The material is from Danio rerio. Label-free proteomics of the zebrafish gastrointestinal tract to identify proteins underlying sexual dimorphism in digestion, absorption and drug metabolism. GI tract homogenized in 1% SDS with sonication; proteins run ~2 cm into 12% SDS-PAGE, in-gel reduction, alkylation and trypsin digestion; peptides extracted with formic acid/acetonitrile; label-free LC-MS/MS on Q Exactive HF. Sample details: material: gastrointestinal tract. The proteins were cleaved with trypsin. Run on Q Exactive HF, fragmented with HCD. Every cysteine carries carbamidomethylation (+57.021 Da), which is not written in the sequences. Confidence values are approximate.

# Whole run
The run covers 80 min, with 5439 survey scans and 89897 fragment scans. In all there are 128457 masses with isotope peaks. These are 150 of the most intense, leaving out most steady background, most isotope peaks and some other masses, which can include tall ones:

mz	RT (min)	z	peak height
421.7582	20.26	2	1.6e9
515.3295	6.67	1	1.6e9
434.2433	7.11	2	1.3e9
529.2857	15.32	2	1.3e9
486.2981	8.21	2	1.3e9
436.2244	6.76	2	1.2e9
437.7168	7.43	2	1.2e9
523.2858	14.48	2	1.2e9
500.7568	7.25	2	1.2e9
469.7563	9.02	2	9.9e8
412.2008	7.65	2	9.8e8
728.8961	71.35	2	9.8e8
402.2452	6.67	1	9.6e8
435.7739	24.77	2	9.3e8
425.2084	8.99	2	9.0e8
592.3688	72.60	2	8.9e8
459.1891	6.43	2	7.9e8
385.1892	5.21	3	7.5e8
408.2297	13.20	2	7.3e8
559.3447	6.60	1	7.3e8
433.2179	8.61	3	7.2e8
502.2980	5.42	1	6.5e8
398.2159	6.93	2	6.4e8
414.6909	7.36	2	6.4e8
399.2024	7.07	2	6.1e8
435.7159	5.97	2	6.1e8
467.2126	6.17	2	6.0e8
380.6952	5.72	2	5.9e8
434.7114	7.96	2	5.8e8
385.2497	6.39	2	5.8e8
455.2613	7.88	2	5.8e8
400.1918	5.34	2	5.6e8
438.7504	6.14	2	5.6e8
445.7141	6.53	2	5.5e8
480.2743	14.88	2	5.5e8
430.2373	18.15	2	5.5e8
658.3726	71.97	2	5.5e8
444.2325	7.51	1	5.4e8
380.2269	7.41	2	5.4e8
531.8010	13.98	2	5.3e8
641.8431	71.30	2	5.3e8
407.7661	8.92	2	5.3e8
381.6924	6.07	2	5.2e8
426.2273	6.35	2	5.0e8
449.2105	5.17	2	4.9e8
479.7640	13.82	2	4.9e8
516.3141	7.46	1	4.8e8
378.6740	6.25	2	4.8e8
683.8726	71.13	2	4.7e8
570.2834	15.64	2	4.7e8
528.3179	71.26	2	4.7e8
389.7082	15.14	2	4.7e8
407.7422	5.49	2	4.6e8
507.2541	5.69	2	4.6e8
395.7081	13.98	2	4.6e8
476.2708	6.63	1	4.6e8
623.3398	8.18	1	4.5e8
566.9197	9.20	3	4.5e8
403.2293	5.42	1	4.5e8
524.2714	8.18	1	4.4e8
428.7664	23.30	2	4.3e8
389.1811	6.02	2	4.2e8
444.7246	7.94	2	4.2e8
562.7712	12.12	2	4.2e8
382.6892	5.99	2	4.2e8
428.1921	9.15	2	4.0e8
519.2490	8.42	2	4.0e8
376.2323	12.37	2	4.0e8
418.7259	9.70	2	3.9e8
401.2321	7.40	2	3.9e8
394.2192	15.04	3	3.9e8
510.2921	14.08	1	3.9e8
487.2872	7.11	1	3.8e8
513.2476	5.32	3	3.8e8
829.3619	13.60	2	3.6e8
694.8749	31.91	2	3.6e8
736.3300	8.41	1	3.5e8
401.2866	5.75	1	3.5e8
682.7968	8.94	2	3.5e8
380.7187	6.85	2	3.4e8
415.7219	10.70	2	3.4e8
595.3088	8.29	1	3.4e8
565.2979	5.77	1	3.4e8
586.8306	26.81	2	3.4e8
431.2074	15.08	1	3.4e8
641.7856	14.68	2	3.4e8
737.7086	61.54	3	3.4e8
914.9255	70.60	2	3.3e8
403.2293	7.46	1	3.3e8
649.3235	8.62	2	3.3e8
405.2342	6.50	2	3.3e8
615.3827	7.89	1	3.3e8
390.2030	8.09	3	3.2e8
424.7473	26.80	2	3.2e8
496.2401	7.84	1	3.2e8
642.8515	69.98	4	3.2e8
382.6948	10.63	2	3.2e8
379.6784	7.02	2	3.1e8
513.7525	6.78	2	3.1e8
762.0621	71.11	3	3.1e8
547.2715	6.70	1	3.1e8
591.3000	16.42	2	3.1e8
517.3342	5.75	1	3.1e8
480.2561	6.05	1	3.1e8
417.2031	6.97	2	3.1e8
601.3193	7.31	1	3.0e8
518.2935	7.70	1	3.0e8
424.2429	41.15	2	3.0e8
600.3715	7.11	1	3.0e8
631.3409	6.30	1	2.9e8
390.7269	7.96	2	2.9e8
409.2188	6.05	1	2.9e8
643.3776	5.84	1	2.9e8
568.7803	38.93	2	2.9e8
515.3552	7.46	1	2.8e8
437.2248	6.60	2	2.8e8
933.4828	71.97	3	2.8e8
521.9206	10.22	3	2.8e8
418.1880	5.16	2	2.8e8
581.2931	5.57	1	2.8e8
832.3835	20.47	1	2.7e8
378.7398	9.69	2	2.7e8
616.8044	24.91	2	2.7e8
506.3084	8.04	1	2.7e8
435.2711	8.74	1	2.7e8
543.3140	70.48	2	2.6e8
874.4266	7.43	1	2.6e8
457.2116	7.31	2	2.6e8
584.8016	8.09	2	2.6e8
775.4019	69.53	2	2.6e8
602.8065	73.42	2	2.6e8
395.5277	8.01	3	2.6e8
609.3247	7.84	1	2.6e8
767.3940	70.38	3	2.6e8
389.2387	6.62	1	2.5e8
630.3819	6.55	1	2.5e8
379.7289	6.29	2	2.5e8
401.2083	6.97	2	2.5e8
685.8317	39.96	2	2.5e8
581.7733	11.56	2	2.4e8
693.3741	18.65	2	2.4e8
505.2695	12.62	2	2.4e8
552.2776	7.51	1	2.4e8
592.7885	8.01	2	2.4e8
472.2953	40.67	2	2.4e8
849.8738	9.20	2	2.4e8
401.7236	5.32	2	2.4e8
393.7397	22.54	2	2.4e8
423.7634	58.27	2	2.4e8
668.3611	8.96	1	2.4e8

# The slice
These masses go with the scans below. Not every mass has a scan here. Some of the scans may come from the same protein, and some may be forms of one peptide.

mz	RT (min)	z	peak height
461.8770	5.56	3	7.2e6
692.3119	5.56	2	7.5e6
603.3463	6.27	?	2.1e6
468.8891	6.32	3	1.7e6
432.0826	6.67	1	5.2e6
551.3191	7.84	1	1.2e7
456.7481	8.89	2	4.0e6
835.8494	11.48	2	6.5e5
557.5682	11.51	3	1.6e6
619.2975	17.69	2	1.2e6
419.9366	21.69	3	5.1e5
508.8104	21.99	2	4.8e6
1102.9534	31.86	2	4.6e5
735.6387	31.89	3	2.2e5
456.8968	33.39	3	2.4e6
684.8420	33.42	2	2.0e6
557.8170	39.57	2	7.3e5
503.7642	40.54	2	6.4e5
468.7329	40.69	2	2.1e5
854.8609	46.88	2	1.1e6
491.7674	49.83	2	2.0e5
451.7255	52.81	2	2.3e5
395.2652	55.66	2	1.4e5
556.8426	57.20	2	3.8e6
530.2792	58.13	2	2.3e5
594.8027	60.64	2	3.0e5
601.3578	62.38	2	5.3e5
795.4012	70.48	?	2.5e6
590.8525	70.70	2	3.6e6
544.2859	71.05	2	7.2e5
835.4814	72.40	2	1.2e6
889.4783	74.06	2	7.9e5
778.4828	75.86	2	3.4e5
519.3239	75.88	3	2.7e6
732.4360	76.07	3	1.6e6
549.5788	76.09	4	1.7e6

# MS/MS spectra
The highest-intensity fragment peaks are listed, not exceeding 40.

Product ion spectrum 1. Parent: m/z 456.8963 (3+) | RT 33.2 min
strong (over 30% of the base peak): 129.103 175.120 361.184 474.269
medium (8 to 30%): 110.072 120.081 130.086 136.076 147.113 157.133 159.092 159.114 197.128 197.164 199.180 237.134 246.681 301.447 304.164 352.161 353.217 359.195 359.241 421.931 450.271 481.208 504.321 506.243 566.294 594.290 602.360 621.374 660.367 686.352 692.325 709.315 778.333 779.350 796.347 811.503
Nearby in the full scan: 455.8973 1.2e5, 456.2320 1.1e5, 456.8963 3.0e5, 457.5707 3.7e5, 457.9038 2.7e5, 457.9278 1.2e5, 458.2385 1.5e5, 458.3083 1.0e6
Labelled peaks: 175.120 y1+ | 304.164 y2+ | 361.184 y3+ | 474.269 y4+ | 660.367 y6+ | 237.134 b2+ | 352.161 b3+ | 481.208 b4+ | 594.290 b5+ | 709.315 b6+ | 796.347 b7+ | 778.333 b7-H2O+ | 566.294 a5+ | 110.072 imm(H)
Putative peptide: VHDEIDSVIGER 99%
Protein: Cytochrome P450 2K22 (cyp2k22, A0AC58J0Y3)

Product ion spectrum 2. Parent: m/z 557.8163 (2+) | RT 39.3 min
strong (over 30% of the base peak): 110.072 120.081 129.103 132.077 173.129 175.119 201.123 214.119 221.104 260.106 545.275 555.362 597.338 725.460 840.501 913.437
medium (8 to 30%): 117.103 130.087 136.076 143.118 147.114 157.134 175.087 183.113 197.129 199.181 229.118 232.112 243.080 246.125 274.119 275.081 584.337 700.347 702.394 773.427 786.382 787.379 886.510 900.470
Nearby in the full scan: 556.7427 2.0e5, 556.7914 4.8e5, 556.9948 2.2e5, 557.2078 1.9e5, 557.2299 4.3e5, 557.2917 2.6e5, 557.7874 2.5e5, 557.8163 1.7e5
Labelled peaks: 147.114 y1+ | 702.394 y6+ | 773.427 y7+ | 886.510 y8+ | 229.118 b2+ | 129.103 y1-H2O+ | 130.087 y1-NH3+ | 201.123 a2+ | 110.072 imm(H) | 120.081 imm(F)
Putative peptide: EVLAAHLFSK 90%
Protein: Unconventional myosin-VIIa isoform X1 (myo7bb, A0A8M9PKU5)

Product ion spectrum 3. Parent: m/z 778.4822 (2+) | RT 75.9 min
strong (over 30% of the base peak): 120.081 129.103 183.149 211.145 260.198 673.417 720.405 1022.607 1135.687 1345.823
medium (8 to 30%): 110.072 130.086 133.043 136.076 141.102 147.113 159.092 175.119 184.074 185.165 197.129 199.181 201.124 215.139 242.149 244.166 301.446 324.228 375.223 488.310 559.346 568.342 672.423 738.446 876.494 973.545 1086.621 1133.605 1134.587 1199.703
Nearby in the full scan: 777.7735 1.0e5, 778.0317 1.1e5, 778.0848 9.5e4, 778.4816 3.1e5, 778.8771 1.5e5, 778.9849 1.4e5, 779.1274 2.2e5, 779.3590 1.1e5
Labelled peaks: 147.113 y1+ | 260.198 y2+ | 375.223 y3+ | 488.310 y4+ | 738.446 y6+ | 1022.607 y9+ | 1135.687 y10+ | 568.342 y10++ | 1345.823 y12+ | 673.417 y12++ | 211.145 b2+ | 129.103 y1-H2O+ | 130.086 y1-NH3+ | 559.346 y10-H2O++ | 183.149 a2+ | 324.228 LPL internal | 110.072 imm(H)
Putative peptide: PLPLLGNLHILDLK 99%
Protein: a variant or close relative of Cytochrome P450 2K22 (cyp2k22, A0AC58J0Y3)

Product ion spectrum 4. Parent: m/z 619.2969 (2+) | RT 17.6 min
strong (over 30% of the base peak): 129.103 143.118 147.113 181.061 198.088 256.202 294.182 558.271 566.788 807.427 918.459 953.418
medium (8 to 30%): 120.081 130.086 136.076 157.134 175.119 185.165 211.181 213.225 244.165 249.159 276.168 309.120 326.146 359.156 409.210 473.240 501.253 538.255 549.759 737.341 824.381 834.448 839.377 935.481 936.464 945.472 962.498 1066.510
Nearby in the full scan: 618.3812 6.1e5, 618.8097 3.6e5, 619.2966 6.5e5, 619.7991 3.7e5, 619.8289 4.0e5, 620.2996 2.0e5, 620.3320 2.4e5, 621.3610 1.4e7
Labelled peaks: 147.113 y1+ | 294.182 y2+ | 409.210 y3+ | 538.255 y4+ | 129.103 y1-H2O+ | 130.086 y1-NH3+ | 276.168 y2-H2O+ | 120.081 imm(F)
Putative peptide: NMQNLVEDFK 80%
Protein: Keratin 5 (krt5, F1QV31) (or a close relative), if the peptide is right

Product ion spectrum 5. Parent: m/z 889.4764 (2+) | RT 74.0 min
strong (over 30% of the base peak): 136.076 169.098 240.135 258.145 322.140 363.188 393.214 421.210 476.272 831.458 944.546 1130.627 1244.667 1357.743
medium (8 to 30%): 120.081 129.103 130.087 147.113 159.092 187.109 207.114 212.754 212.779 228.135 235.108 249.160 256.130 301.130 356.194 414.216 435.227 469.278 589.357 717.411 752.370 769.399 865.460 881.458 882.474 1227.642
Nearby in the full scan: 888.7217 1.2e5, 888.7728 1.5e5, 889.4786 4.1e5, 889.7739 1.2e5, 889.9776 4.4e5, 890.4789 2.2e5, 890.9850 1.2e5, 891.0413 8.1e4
Labelled peaks: 147.113 y1+ | 363.188 y3+ | 476.272 y4+ | 589.357 y5+ | 717.411 y6+ | 831.458 y7+ | 944.546 y8+ | 1130.627 y9+ | 1244.667 y10+ | 1357.743 y11+ | 187.109 b2+ | 258.145 b3+ | 421.210 b4+ | 129.103 y1-H2O+ | 130.087 y1-NH3+ | 1227.642 y10-NH3+ | 169.098 b2-H2O+ | 240.135 b3-H2O+ | 393.214 a4+ | 207.114 AY-CO internal | 228.135 IN internal | 235.108 AY internal | 301.130 NW internal | 322.140 SAY internal | 356.194 INQ internal | 414.216 INW internal | 435.227 SAYI internal | 469.278 INQI internal | 136.076 imm(Y) | 159.092 imm(W)
Putative peptide: VSAYINWINQIISEK 99%
Protein: pancreatic elastase (cela1.2, A0A8M1P7N7)

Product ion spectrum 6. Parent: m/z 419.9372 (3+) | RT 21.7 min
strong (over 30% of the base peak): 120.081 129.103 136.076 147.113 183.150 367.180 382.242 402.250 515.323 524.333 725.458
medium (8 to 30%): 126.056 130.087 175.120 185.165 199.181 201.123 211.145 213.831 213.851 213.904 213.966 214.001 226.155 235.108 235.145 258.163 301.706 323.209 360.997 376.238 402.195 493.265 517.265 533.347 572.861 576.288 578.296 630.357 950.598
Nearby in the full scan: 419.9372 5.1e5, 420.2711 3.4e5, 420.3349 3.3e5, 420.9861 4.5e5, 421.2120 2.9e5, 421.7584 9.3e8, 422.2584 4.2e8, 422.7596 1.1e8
Labelled peaks: 147.113 y1+ | 515.323 y5+ | 258.163 y5++ | 725.458 y7+ | 950.598 y9+ | 524.333 y10++ | 572.861 y11++ | 382.242 y11+++ | 211.145 b2+ | 533.347 b5+ | 129.103 y1-H2O+ | 130.087 y1-NH3+ | 201.123 y4-NH3++ | 183.150 a2+ | 323.209 PPK internal
Putative peptide: LPPPKPLPGTLK 99%
Protein: Disintegrin and metalloproteinase domain-containing protein 10 (adam10a, A0A1D5NT24)

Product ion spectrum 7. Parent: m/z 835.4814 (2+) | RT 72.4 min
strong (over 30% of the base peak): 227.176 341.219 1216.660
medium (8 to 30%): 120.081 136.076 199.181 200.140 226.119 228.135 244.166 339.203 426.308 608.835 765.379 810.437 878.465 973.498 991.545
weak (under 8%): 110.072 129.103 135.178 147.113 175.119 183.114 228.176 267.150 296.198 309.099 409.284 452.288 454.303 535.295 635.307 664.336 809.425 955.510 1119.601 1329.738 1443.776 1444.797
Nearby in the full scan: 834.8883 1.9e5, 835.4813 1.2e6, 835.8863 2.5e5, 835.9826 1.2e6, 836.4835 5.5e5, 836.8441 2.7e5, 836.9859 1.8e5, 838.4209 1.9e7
Labelled peaks: 147.113 y1+ | 244.166 y2+ | 664.336 y5+ | 765.379 y6+ | 878.465 y7+ | 991.545 y8+ | 1119.601 y9+ | 1216.660 y10+ | 608.835 y10++ | 1329.738 y11+ | 1443.776 y12+ | 227.176 b2+ | 341.219 b3+ | 454.303 b4+ | 129.103 y1-H2O+ | 199.181 a2+ | 426.308 a4+ | 200.140 LN-CO internal | 226.119 PQ internal | 228.135 LN internal | 339.203 IPQ internal | 452.288 IPQI internal | 136.076 imm(Y)
Putative peptide: ILNIPQILTEQYPK 99%
Protein: Isochorismatase domain-containing protein 2 (isoc2, A0JME6)

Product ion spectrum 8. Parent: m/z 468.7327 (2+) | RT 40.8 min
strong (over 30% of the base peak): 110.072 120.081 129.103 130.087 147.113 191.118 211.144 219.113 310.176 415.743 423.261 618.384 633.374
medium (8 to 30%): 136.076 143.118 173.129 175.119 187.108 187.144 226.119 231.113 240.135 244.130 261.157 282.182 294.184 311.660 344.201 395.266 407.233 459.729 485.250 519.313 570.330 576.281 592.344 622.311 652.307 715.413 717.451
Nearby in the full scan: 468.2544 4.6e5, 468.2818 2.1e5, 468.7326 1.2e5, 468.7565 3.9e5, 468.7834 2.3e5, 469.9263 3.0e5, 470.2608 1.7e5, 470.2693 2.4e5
Labelled peaks: nothing assigned
Putative peptide: unassigned

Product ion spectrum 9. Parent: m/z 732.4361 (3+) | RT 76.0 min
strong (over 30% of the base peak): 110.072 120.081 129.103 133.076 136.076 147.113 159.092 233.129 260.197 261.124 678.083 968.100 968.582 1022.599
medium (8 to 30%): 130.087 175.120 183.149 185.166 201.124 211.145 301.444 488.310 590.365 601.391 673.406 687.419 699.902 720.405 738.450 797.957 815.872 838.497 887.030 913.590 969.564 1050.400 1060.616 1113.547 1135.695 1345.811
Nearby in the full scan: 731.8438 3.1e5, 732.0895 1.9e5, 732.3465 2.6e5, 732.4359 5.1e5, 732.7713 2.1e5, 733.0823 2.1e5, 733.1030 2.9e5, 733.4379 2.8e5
Compared with scan 3, this peptide measures about 639.34 Da heavier. The peaks in common include that scan's y1+, y2+, y4+, y6+, y9+, y10+, y12+ and y12++.
Labelled peaks: 147.113 y1+ | 260.197 y2+ | 488.310 y4+ | 601.391 y5+ | 738.450 y6+ | 1022.599 y9+ | 1135.695 y10+ | 1345.811 y12+ | 673.406 y12++ | 968.100 y18++ | 678.083 y19+++ | 261.124 b2+ | 1060.616 b10+ | 797.957 b15++ | 129.103 y1-H2O+ | 130.087 y1-NH3+ | 233.129 a2+ | 183.149 PL-CO internal | 211.145 PL internal | 590.365 PGPKPL internal | 110.072 imm(H) | 136.076 imm(Y)
Putative peptide: YPPGPKPLPLLGNLHILDLK 90%
Protein: a variant or close relative of Cytochrome P450 2K22 (cyp2k22, A0AC58J0Y3)

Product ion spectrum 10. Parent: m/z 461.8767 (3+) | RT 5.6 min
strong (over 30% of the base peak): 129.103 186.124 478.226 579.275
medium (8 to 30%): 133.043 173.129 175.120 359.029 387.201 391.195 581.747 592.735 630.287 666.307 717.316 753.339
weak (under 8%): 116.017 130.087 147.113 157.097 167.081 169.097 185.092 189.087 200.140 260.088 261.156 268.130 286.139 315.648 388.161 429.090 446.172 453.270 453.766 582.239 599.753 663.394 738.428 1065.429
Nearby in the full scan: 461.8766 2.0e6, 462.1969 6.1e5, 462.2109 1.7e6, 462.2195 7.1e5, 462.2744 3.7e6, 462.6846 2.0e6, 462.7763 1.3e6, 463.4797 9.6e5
Labelled peaks: 175.120 y1+ | 391.195 y3+ | 478.226 y4+ | 579.275 y5+ | 666.307 y6+ | 753.339 y7+ | 599.753 y11++ | 186.124 b2+ | 169.097 b2-NH3+ | 268.130 PST-H2O internal | 286.139 PST internal | 446.172 PSTC internal | 133.043 imm(C(cam))
Putative peptide: GKPSTCSSTSSER 99%
Protein: Disintegrin and metalloproteinase domain-containing protein 10 (adam10a, A0A1D5NT24)

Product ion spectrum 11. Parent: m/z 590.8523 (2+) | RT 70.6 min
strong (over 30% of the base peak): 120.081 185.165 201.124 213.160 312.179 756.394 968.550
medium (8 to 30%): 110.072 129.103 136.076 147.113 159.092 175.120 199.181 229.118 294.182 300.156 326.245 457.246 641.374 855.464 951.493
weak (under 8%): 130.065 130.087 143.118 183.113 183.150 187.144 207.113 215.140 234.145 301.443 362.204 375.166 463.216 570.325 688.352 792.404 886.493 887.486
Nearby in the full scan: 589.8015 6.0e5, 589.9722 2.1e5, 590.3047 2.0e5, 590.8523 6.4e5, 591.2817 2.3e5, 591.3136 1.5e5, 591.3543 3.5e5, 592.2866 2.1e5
Labelled peaks: 175.120 y1+ | 312.179 y2+ | 855.464 y8+ | 968.550 y9+ | 213.160 b2+ | 326.245 b3+ | 185.165 a2+ | 110.072 imm(H) | 120.081 imm(F)
Putative peptide: LVIGKPGGFHR 40%
Protein: Protein FAM83G (fam83gb, A0A8M2BI56), if the peptide is right

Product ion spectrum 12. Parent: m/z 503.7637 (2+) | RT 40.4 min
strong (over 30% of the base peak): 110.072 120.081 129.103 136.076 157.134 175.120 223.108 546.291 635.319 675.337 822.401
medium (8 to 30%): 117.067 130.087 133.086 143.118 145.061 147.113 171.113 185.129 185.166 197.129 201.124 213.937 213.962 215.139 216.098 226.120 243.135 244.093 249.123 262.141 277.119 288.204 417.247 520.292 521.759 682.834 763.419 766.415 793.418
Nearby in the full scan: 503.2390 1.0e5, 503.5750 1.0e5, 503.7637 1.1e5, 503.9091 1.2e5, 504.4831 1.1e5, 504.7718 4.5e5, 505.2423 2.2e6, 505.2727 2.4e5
Labelled peaks: 175.120 y1+ | 288.204 y2+ | 417.247 y3+ | 546.291 y4+ | 675.337 y5+ | 822.401 y6+ | 185.129 b2+ | 157.134 a2+ | 215.139 EL-CO internal | 243.135 EL internal | 249.123 FE-CO internal | 277.119 FE internal | 120.081 imm(F)
Putative peptide: AIFEEELR 99%
Protein: Keratin 5 (krt5, F1QV31) (or a close relative)

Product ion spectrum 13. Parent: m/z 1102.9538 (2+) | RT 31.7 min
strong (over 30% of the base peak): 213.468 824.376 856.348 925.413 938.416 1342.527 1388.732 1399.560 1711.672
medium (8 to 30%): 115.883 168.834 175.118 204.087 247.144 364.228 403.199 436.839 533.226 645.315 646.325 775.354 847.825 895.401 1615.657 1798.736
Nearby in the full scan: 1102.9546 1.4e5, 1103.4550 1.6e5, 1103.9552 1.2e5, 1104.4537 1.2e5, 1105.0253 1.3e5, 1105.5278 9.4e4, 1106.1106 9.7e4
Labelled peaks: 175.118 y1+ | 824.376 y6+ | 925.413 y7+ | 1342.527 y10+ | 1399.560 y11+ | 1711.672 y14+ | 856.348 y14++ | 1798.736 y15+ | 247.144 b2+ | 847.825 y14-NH3++
Putative peptide: VFCSPSQGPCCTPQCTYR 90%
Protein: Disintegrin and metalloproteinase domain-containing protein 10 (adam10a, A0A1D5NT24)

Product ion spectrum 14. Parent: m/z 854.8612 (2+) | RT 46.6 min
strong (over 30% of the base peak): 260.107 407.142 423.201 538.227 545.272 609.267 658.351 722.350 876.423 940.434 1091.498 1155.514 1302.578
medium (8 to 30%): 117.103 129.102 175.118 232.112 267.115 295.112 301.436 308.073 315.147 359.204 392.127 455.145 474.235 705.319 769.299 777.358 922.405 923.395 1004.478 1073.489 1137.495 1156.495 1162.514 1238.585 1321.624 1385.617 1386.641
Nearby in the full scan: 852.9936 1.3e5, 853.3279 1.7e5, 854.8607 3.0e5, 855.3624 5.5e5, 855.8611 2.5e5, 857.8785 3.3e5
Labelled peaks: nothing assigned
Putative peptide: no reliable match

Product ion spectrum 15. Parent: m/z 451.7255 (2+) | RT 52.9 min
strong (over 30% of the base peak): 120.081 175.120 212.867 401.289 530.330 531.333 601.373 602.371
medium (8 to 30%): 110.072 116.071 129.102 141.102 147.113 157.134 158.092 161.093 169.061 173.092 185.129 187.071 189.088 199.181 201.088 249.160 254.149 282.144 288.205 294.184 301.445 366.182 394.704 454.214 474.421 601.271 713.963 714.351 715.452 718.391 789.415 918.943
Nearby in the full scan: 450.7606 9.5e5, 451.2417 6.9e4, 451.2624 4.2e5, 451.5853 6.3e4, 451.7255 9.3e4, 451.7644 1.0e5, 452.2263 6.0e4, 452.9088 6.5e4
Labelled peaks: 147.113 y1+ | 294.184 y2+ | 454.214 y3+ | 601.271 y4+ | 714.351 y5+ | 189.088 b2+ | 129.102 y1-H2O+ | 161.093 a2+ | 120.081 imm(F)
Putative peptide: TSLFCFK 85%
Protein: Battenin (cln3, Q5U392)

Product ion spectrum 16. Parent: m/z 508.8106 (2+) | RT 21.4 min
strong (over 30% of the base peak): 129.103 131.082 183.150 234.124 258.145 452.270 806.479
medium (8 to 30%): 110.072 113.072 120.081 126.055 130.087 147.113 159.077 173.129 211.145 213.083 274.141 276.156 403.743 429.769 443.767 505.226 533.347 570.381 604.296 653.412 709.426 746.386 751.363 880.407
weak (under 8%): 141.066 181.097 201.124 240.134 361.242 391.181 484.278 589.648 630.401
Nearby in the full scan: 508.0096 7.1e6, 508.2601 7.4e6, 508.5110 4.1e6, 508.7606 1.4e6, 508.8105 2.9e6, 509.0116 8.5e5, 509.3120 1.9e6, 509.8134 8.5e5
Relative to scan 6, the neutral mass is about 241.18 Da lighter. Recurring here: that scan's b2+ and b5+. Moved by the same mass, divided by the ion's charge: scan 6's y5+ to 274.141 (y3+ here), y7+ to 484.278 (y5+ here), y9+ to 709.426 (y7+ here), y10++ to 403.743 (y8++ here), y11++ to 452.270 (y9++ here).
Labelled peaks: 274.141 y3+ | 484.278 y5+ | 709.426 y7+ | 806.479 y8+ | 403.743 y8++ | 452.270 y9++ | 211.145 b2+ | 533.347 b5+ | 630.401 b6+ | 159.077 y2-H2O+ | 183.150 a2+
Putative peptide: LPPPKPLPGT 99%
Protein: Disintegrin and metalloproteinase domain-containing protein 10 (adam10a, A0A1D5NT24)

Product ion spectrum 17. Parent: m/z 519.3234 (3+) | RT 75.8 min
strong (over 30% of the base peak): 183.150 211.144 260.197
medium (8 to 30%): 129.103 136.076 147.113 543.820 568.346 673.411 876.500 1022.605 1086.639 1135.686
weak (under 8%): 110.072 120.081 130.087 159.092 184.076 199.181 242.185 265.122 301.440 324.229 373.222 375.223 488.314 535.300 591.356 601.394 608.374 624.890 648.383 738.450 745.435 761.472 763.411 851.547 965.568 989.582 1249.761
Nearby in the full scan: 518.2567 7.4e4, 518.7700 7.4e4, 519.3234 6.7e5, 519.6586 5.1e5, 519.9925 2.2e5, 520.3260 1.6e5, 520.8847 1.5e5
Same neutral mass as scan 3, in a different charge state and at about the same time. Shared peaks include that scan's y2+, y3+, y4+, y6+, y9+, y10+, y10++ and y12++.
Labelled peaks: 147.113 y1+ | 260.197 y2+ | 375.223 y3+ | 488.314 y4+ | 601.394 y5+ | 738.450 y6+ | 851.547 y7+ | 965.568 y8+ | 1022.605 y9+ | 1135.686 y10+ | 568.346 y10++ | 624.890 y11++ | 673.411 y12++ | 211.144 b2+ | 129.103 y1-H2O+ | 130.087 y1-NH3+ | 242.185 y2-H2O+ | 183.150 a2+ | 324.229 LPL internal | 608.374 PLLGNL internal | 110.072 imm(H)
Putative peptide: PLPLLGNLHILDLK 99%
Protein: a variant or close relative of Cytochrome P450 2K22 (cyp2k22, A0AC58J0Y3)

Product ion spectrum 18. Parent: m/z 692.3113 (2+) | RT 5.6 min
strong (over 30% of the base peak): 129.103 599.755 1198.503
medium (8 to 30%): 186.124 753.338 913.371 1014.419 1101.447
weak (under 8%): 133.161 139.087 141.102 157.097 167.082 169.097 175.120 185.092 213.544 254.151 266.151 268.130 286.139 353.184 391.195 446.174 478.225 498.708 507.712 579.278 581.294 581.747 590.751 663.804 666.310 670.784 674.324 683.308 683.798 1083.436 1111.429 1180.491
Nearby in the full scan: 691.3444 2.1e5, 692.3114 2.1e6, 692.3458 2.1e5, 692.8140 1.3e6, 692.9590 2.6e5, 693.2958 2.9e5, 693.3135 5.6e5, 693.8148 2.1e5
The same neutral mass as scan 10, at another charge and at about the same time. Recurring here: that scan's b2+, y1+, y3+, y4+, y5+, y6+, y7+ and y11++.
Labelled peaks: 175.120 y1+ | 391.195 y3+ | 478.225 y4+ | 579.278 y5+ | 666.310 y6+ | 753.338 y7+ | 913.371 y8+ | 1014.419 y9+ | 507.712 y9++ | 1101.447 y10+ | 1198.503 y11+ | 599.755 y11++ | 663.804 y12++ | 186.124 b2+ | 498.708 y9-H2O++ | 1083.436 y10-H2O+ | 1180.491 y11-H2O+ | 590.751 y11-H2O++ | 169.097 b2-NH3+ | 266.151 b3-NH3+ | 353.184 b4-NH3+ | 683.308 precursor-H2O++ | 683.798 precursor-NH3++ | 157.097 PS-CO internal | 167.082 PS-H2O internal | 185.092 PS internal | 268.130 PST-H2O internal | 286.139 PST internal | 446.174 PSTC internal
Putative peptide: GKPSTCSSTSSER 99%
Protein: Disintegrin and metalloproteinase domain-containing protein 10 (adam10a, A0A1D5NT24)

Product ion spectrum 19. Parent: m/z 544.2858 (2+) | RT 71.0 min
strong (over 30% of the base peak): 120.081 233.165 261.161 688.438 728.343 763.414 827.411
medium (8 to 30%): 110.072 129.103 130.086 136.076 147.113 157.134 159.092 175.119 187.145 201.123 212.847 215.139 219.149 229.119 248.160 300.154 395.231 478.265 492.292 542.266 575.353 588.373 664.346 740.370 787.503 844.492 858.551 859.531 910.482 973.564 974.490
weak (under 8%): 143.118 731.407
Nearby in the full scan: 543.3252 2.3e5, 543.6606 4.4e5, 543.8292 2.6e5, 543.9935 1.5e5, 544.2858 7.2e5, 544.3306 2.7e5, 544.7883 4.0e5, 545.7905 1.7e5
Labelled peaks: 147.113 y1+ | 248.160 y2+ | 395.231 y3+ | 542.266 y4+ | 728.343 y5+ | 827.411 y6+ | 974.490 y7+ | 261.161 b2+ | 129.103 y1-H2O+ | 130.086 y1-NH3+ | 478.265 y4-CH4SO+ | 664.346 y5-CH4SO+ | 763.414 y6-CH4SO+ | 910.482 y7-CH4SO+ | 233.165 a2+ | 120.081 imm(F) | 159.092 imm(W)
Putative peptide: LFVWM[Oxidation]FTK 99%
Protein: Unconventional myosin-VIIa isoform X1 (myo7bb, A0A8M9PKU5)

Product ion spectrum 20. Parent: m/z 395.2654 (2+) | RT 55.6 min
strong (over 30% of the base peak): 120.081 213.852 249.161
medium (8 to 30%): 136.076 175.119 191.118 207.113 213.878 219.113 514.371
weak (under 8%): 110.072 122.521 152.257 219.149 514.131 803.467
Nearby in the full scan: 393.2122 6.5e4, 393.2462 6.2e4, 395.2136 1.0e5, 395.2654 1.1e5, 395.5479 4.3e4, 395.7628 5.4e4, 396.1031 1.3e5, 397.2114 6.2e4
Labelled peaks: nothing assigned
Putative peptide: unassigned

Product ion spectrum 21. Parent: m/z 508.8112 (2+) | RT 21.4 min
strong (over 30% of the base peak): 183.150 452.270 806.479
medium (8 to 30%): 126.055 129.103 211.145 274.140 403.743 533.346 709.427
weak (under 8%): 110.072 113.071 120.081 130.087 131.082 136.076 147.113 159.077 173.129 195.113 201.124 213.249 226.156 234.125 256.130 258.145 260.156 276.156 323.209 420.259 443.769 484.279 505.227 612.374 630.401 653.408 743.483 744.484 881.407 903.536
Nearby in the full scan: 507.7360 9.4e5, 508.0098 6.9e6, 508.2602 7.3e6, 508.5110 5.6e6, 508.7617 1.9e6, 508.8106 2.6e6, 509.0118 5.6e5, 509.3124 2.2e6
Same precursor as scan 16 and at about the same time. The peaks in common include that scan's b5+, b6+, y3+, y5+, y7+, y8+, y8++ and y9++.
Labelled peaks: 274.140 y3+ | 484.279 y5+ | 612.374 y6+ | 709.427 y7+ | 806.479 y8+ | 403.743 y8++ | 903.536 y9+ | 452.270 y9++ | 211.145 b2+ | 533.346 b5+ | 630.401 b6+ | 743.483 b7+ | 159.077 y2-H2O+ | 256.130 y3-H2O+ | 183.150 a2+ | 195.113 PP internal | 226.156 PK internal | 323.209 PPK internal | 420.259 PPPK internal
Putative peptide: LPPPKPLPGT 99%
Protein: Disintegrin and metalloproteinase domain-containing protein 10 (adam10a, A0A1D5NT24)

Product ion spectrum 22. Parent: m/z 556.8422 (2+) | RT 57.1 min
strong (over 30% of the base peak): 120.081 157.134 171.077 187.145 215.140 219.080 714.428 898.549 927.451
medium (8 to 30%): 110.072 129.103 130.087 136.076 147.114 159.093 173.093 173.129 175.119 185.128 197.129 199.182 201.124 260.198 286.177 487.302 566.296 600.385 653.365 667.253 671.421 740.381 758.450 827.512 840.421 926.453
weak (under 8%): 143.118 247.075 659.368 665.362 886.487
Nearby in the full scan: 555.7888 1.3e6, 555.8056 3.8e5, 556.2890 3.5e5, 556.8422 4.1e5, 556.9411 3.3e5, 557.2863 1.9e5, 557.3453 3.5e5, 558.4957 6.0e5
Labelled peaks: 175.119 y1+ | 487.302 y5+ | 600.385 y6+ | 714.428 y7+ | 827.512 y8+ | 898.549 y9+ | 215.140 b2+ | 286.177 b3+ | 197.129 b2-H2O+ | 187.145 a2+
Putative peptide: TIAINLGGVVR 99%
Protein: 15-hydroxyprostaglandin dehydrogenase [NAD(+)] (zgc:56585, Q7ZTX3)

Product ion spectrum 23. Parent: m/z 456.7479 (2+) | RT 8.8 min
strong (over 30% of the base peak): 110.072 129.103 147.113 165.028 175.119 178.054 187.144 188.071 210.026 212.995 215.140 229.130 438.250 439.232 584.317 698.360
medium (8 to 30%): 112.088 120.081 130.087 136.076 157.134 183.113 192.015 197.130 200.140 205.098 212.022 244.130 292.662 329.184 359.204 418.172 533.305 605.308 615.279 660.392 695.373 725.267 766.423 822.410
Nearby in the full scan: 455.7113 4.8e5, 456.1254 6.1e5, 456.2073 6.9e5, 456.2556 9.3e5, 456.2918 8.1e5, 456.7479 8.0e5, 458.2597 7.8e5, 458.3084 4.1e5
Labelled peaks: 175.119 y1+ | 359.204 y3+ | 584.317 y5+ | 292.662 y5++ | 698.360 y6+ | 215.140 b2+ | 329.184 b3+ | 197.130 b2-H2O+ | 187.144 a2+ | 112.088 imm(R-NH3)
Putative peptide: TLNPQSPR 65%
Protein: Cytochrome P450 2K22 (cyp2k22, A0AC58J0Y3), if the peptide is right

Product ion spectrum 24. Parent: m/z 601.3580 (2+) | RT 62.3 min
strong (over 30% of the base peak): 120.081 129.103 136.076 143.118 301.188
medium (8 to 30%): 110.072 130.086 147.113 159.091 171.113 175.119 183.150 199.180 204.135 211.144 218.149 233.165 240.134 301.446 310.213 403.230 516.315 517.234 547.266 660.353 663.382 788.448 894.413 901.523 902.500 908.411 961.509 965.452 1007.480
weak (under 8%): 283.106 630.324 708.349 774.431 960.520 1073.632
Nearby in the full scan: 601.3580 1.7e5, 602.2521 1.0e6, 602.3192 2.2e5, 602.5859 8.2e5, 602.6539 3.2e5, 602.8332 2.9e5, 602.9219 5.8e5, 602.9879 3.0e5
Labelled peaks: 147.113 y1+ | 204.135 y2+ | 301.188 y3+ | 788.448 b6+ | 901.523 b7+ | 129.103 y1-H2O+ | 130.086 y1-NH3+ | 310.213 VIP internal | 547.266 WFNV internal | 120.081 imm(F) | 159.091 imm(W)
Putative peptide: KLWFNVIPGK 99%
Protein: Unconventional myosin-VIIa isoform X1 (myo7bb, A0A8M9PKU5)

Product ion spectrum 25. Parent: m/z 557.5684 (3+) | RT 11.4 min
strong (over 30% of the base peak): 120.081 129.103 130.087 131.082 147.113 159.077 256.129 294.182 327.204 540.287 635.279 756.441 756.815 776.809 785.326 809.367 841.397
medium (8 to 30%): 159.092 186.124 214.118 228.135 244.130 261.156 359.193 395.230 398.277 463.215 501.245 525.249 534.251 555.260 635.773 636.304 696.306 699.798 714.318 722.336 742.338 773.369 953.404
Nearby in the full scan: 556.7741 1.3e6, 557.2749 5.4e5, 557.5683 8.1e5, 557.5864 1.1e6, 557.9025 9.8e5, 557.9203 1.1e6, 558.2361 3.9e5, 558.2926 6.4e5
Labelled peaks: 147.113 y1+ | 294.182 y2+ | 525.249 y4+ | 953.404 y8+ | 555.260 y9++ | 635.279 y10++ | 699.798 y11++ | 756.815 y12++ | 785.326 y13++ | 159.077 b2+ | 129.103 y1-H2O+ | 130.087 y1-NH3+ | 776.809 y13-NH3++ | 131.082 a2+ | 120.081 imm(F)
Putative peptide: TGNECRPESDCAFK 99%
Protein: Disintegrin and metalloproteinase domain-containing protein 10 (adam10a, A0A1D5NT24)

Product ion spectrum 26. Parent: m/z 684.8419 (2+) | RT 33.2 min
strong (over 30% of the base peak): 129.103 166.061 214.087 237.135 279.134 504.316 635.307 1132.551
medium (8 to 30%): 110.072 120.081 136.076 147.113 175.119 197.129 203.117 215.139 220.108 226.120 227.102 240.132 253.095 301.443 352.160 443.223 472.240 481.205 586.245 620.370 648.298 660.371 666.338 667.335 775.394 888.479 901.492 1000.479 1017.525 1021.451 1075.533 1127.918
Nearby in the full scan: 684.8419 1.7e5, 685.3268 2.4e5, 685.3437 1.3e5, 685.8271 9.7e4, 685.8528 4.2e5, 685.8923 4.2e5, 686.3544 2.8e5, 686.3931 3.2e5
The same neutral mass as scan 1, in a different charge state and at about the same time. Recurring here: that scan's b2+, b3+, b4+, y1+ and y6+.
Labelled peaks: 175.119 y1+ | 660.371 y6+ | 775.394 y7+ | 888.479 y8+ | 1017.525 y9+ | 1132.551 y10+ | 635.307 y11++ | 237.135 b2+ | 352.160 b3+ | 481.205 b4+ | 253.095 HD internal | 110.072 imm(H)
Putative peptide: VHDEIDSVIGER 99%
Protein: Cytochrome P450 2K22 (cyp2k22, A0AC58J0Y3)

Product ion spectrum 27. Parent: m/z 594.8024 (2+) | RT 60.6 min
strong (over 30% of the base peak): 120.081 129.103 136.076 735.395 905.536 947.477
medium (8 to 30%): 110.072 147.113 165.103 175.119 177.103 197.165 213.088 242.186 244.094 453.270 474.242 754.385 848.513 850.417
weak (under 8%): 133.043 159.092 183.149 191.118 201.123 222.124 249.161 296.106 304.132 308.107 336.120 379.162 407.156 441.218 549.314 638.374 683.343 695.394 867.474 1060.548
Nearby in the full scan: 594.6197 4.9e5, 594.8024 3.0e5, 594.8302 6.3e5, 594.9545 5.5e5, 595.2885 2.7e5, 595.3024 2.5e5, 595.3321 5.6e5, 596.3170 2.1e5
Labelled peaks: 147.113 y1+ | 441.218 y3+ | 683.343 y5+ | 754.385 y6+ | 867.474 y7+ | 129.103 y1-H2O+ | 304.132 b3-H2O+ | 136.076 imm(Y)
Putative peptide: GTYLALEYMK 99%
Protein: 15-hydroxyprostaglandin dehydrogenase [NAD(+)] (zgc:56585, Q7ZTX3)

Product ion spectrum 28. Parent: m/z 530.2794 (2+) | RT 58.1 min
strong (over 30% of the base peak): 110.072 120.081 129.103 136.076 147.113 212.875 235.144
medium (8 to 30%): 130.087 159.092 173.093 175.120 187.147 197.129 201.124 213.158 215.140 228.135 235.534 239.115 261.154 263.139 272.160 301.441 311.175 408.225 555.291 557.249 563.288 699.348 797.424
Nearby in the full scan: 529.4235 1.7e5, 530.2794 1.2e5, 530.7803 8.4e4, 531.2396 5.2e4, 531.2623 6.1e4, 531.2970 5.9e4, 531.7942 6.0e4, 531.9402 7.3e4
Labelled peaks: 147.113 y1+ | 261.154 y2+ | 408.225 y3+ | 555.291 y4+ | 797.424 y6+ | 263.139 b2+ | 129.103 y1-H2O+ | 130.087 y1-NH3+ | 235.144 a2+ | 120.081 imm(F) | 136.076 imm(Y)
Putative peptide: YVEIFFNK 99%
Protein: Unconventional myosin-VIIa isoform X1 (myo7bb, A0A8M9PKU5)

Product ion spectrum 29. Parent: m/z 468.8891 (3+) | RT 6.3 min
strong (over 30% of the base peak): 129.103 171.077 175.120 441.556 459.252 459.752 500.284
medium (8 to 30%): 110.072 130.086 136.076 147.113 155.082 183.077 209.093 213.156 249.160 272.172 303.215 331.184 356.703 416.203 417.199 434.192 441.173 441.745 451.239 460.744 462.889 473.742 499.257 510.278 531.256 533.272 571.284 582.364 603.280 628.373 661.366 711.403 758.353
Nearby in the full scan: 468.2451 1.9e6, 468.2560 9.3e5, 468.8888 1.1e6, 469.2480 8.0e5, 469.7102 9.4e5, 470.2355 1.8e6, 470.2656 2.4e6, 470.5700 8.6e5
Labelled peaks: 175.120 y1+ | 500.284 y4+ | 628.373 y5+ | 473.742 y8++ | 531.256 y9++ | 603.280 y11++ | 441.745 y8-CH4SO++ | 499.257 y9-CH4SO++ | 571.284 y11-CH4SO++ | 183.077 b2-NH3+ | 441.173 b5-H2O+ | 462.889 precursor-H2O+++
Putative peptide: QAGSDGNM[Oxidation]KPVER 99%
Protein: Fucose mutarotase (fuom, Q7ZZ03)

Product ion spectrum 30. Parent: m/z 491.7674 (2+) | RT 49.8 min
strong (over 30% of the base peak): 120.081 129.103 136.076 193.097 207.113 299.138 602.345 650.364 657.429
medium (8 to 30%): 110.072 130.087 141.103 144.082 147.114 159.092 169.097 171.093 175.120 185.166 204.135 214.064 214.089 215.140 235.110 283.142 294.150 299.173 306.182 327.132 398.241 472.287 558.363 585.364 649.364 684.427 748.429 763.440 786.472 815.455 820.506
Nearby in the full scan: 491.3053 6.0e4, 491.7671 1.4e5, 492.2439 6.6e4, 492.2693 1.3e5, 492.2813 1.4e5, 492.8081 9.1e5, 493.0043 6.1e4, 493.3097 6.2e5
Labelled peaks: 147.114 y1+ | 294.150 y2+ | 649.364 y5+ | 748.429 y6+ | 235.110 b2+ | 129.103 y1-H2O+ | 130.087 y1-NH3+ | 585.364 y5-CH4SO+ | 207.113 a2+ | 306.182 a3+ | 120.081 imm(F)
Putative peptide: SFVEILM[Oxidation]K 98%
Protein: 15-hydroxyprostaglandin dehydrogenase [NAD(+)] (zgc:56585, Q7ZTX3)

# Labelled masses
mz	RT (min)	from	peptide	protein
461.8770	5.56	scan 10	GKPSTCSSTSSER	adam10a
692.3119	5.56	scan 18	GKPSTCSSTSSER	adam10a
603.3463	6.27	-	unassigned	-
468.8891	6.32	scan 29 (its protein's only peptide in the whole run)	QAGSDGNM[Oxidation]KPVER	fuom (rests on one peptide)
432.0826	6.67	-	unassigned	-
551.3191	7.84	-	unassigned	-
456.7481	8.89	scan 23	TLNPQSPR (uncertain)	cyp2k22, if the peptide is right
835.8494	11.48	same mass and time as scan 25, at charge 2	TGNECRPESDCAFK	adam10a
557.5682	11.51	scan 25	TGNECRPESDCAFK	adam10a
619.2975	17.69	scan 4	NMQNLVEDFK (uncertain)	krt5 (or a close relative), if the peptide is right
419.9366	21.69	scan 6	LPPPKPLPGTLK	adam10a
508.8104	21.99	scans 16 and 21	LPPPKPLPGT	adam10a
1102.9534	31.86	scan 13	VFCSPSQGPCCTPQCTYR	adam10a
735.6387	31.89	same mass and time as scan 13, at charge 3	VFCSPSQGPCCTPQCTYR	adam10a
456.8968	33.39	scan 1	VHDEIDSVIGER	cyp2k22
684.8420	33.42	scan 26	VHDEIDSVIGER	cyp2k22
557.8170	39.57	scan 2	EVLAAHLFSK	myo7bb
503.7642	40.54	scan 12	AIFEEELR	krt5 (or a close relative)
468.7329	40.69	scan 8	unassigned	-
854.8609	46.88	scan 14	unassigned	-
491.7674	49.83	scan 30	SFVEILM[Oxidation]K	15-hydroxyprostaglandin dehydrogenase [NAD(+)] (Q7ZTX3)
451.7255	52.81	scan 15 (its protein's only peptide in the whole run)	TSLFCFK	cln3 (rests on one peptide)
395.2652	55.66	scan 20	unassigned	-
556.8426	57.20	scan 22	TIAINLGGVVR	15-hydroxyprostaglandin dehydrogenase [NAD(+)] (Q7ZTX3)
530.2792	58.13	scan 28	YVEIFFNK	myo7bb
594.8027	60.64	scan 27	GTYLALEYMK	15-hydroxyprostaglandin dehydrogenase [NAD(+)] (Q7ZTX3)
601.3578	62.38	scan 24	KLWFNVIPGK	myo7bb
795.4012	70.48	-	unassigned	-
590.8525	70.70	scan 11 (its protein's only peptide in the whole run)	LVIGKPGGFHR (only a guess)	fam83gb, if the peptide is right (rests on one peptide)
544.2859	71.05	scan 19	LFVWM[Oxidation]FTK	myo7bb
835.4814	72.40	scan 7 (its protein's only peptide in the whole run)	ILNIPQILTEQYPK	isoc2 (rests on one peptide)
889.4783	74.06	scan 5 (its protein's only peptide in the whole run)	VSAYINWINQIISEK	cela1.2 (rests on one peptide)
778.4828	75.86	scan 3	PLPLLGNLHILDLK	a variant or close relative of cyp2k22
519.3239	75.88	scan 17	PLPLLGNLHILDLK	a variant or close relative of cyp2k22
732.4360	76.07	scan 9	YPPGPKPLPLLGNLHILDLK	a variant or close relative of cyp2k22
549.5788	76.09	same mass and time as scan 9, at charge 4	YPPGPKPLPLLGNLHILDLK	a variant or close relative of cyp2k22

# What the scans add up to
- Scans 1, 3, 9, 17 and 26: 3 peptides of Cytochrome P450 2K22 (cyp2k22, A0AC58J0Y3) or of its close relatives. Scan 23 may belong here too.
- Scans 2, 19, 24 and 28: 4 peptides of Unconventional myosin-VIIa isoform X1 (myo7bb, A0A8M9PKU5). These scans cover residues 212-219, 402-409, 1937-1946 and 2088-2097 of its 2160 residues.
- Scans 6, 10, 13, 16, 18, 21 and 25: 5 peptides of Disintegrin and metalloproteinase domain-containing protein 10 (adam10a, A0A1D5NT24). These scans cover residues 514-545, 614-626 and 722-733 of its 763 residues.
- Scans 22, 27 and 30: 3 peptides of 15-hydroxyprostaglandin dehydrogenase [NAD(+)] (zgc:56585, Q7ZTX3). These scans cover residues 20-27 and 103-123 of its 270 residues.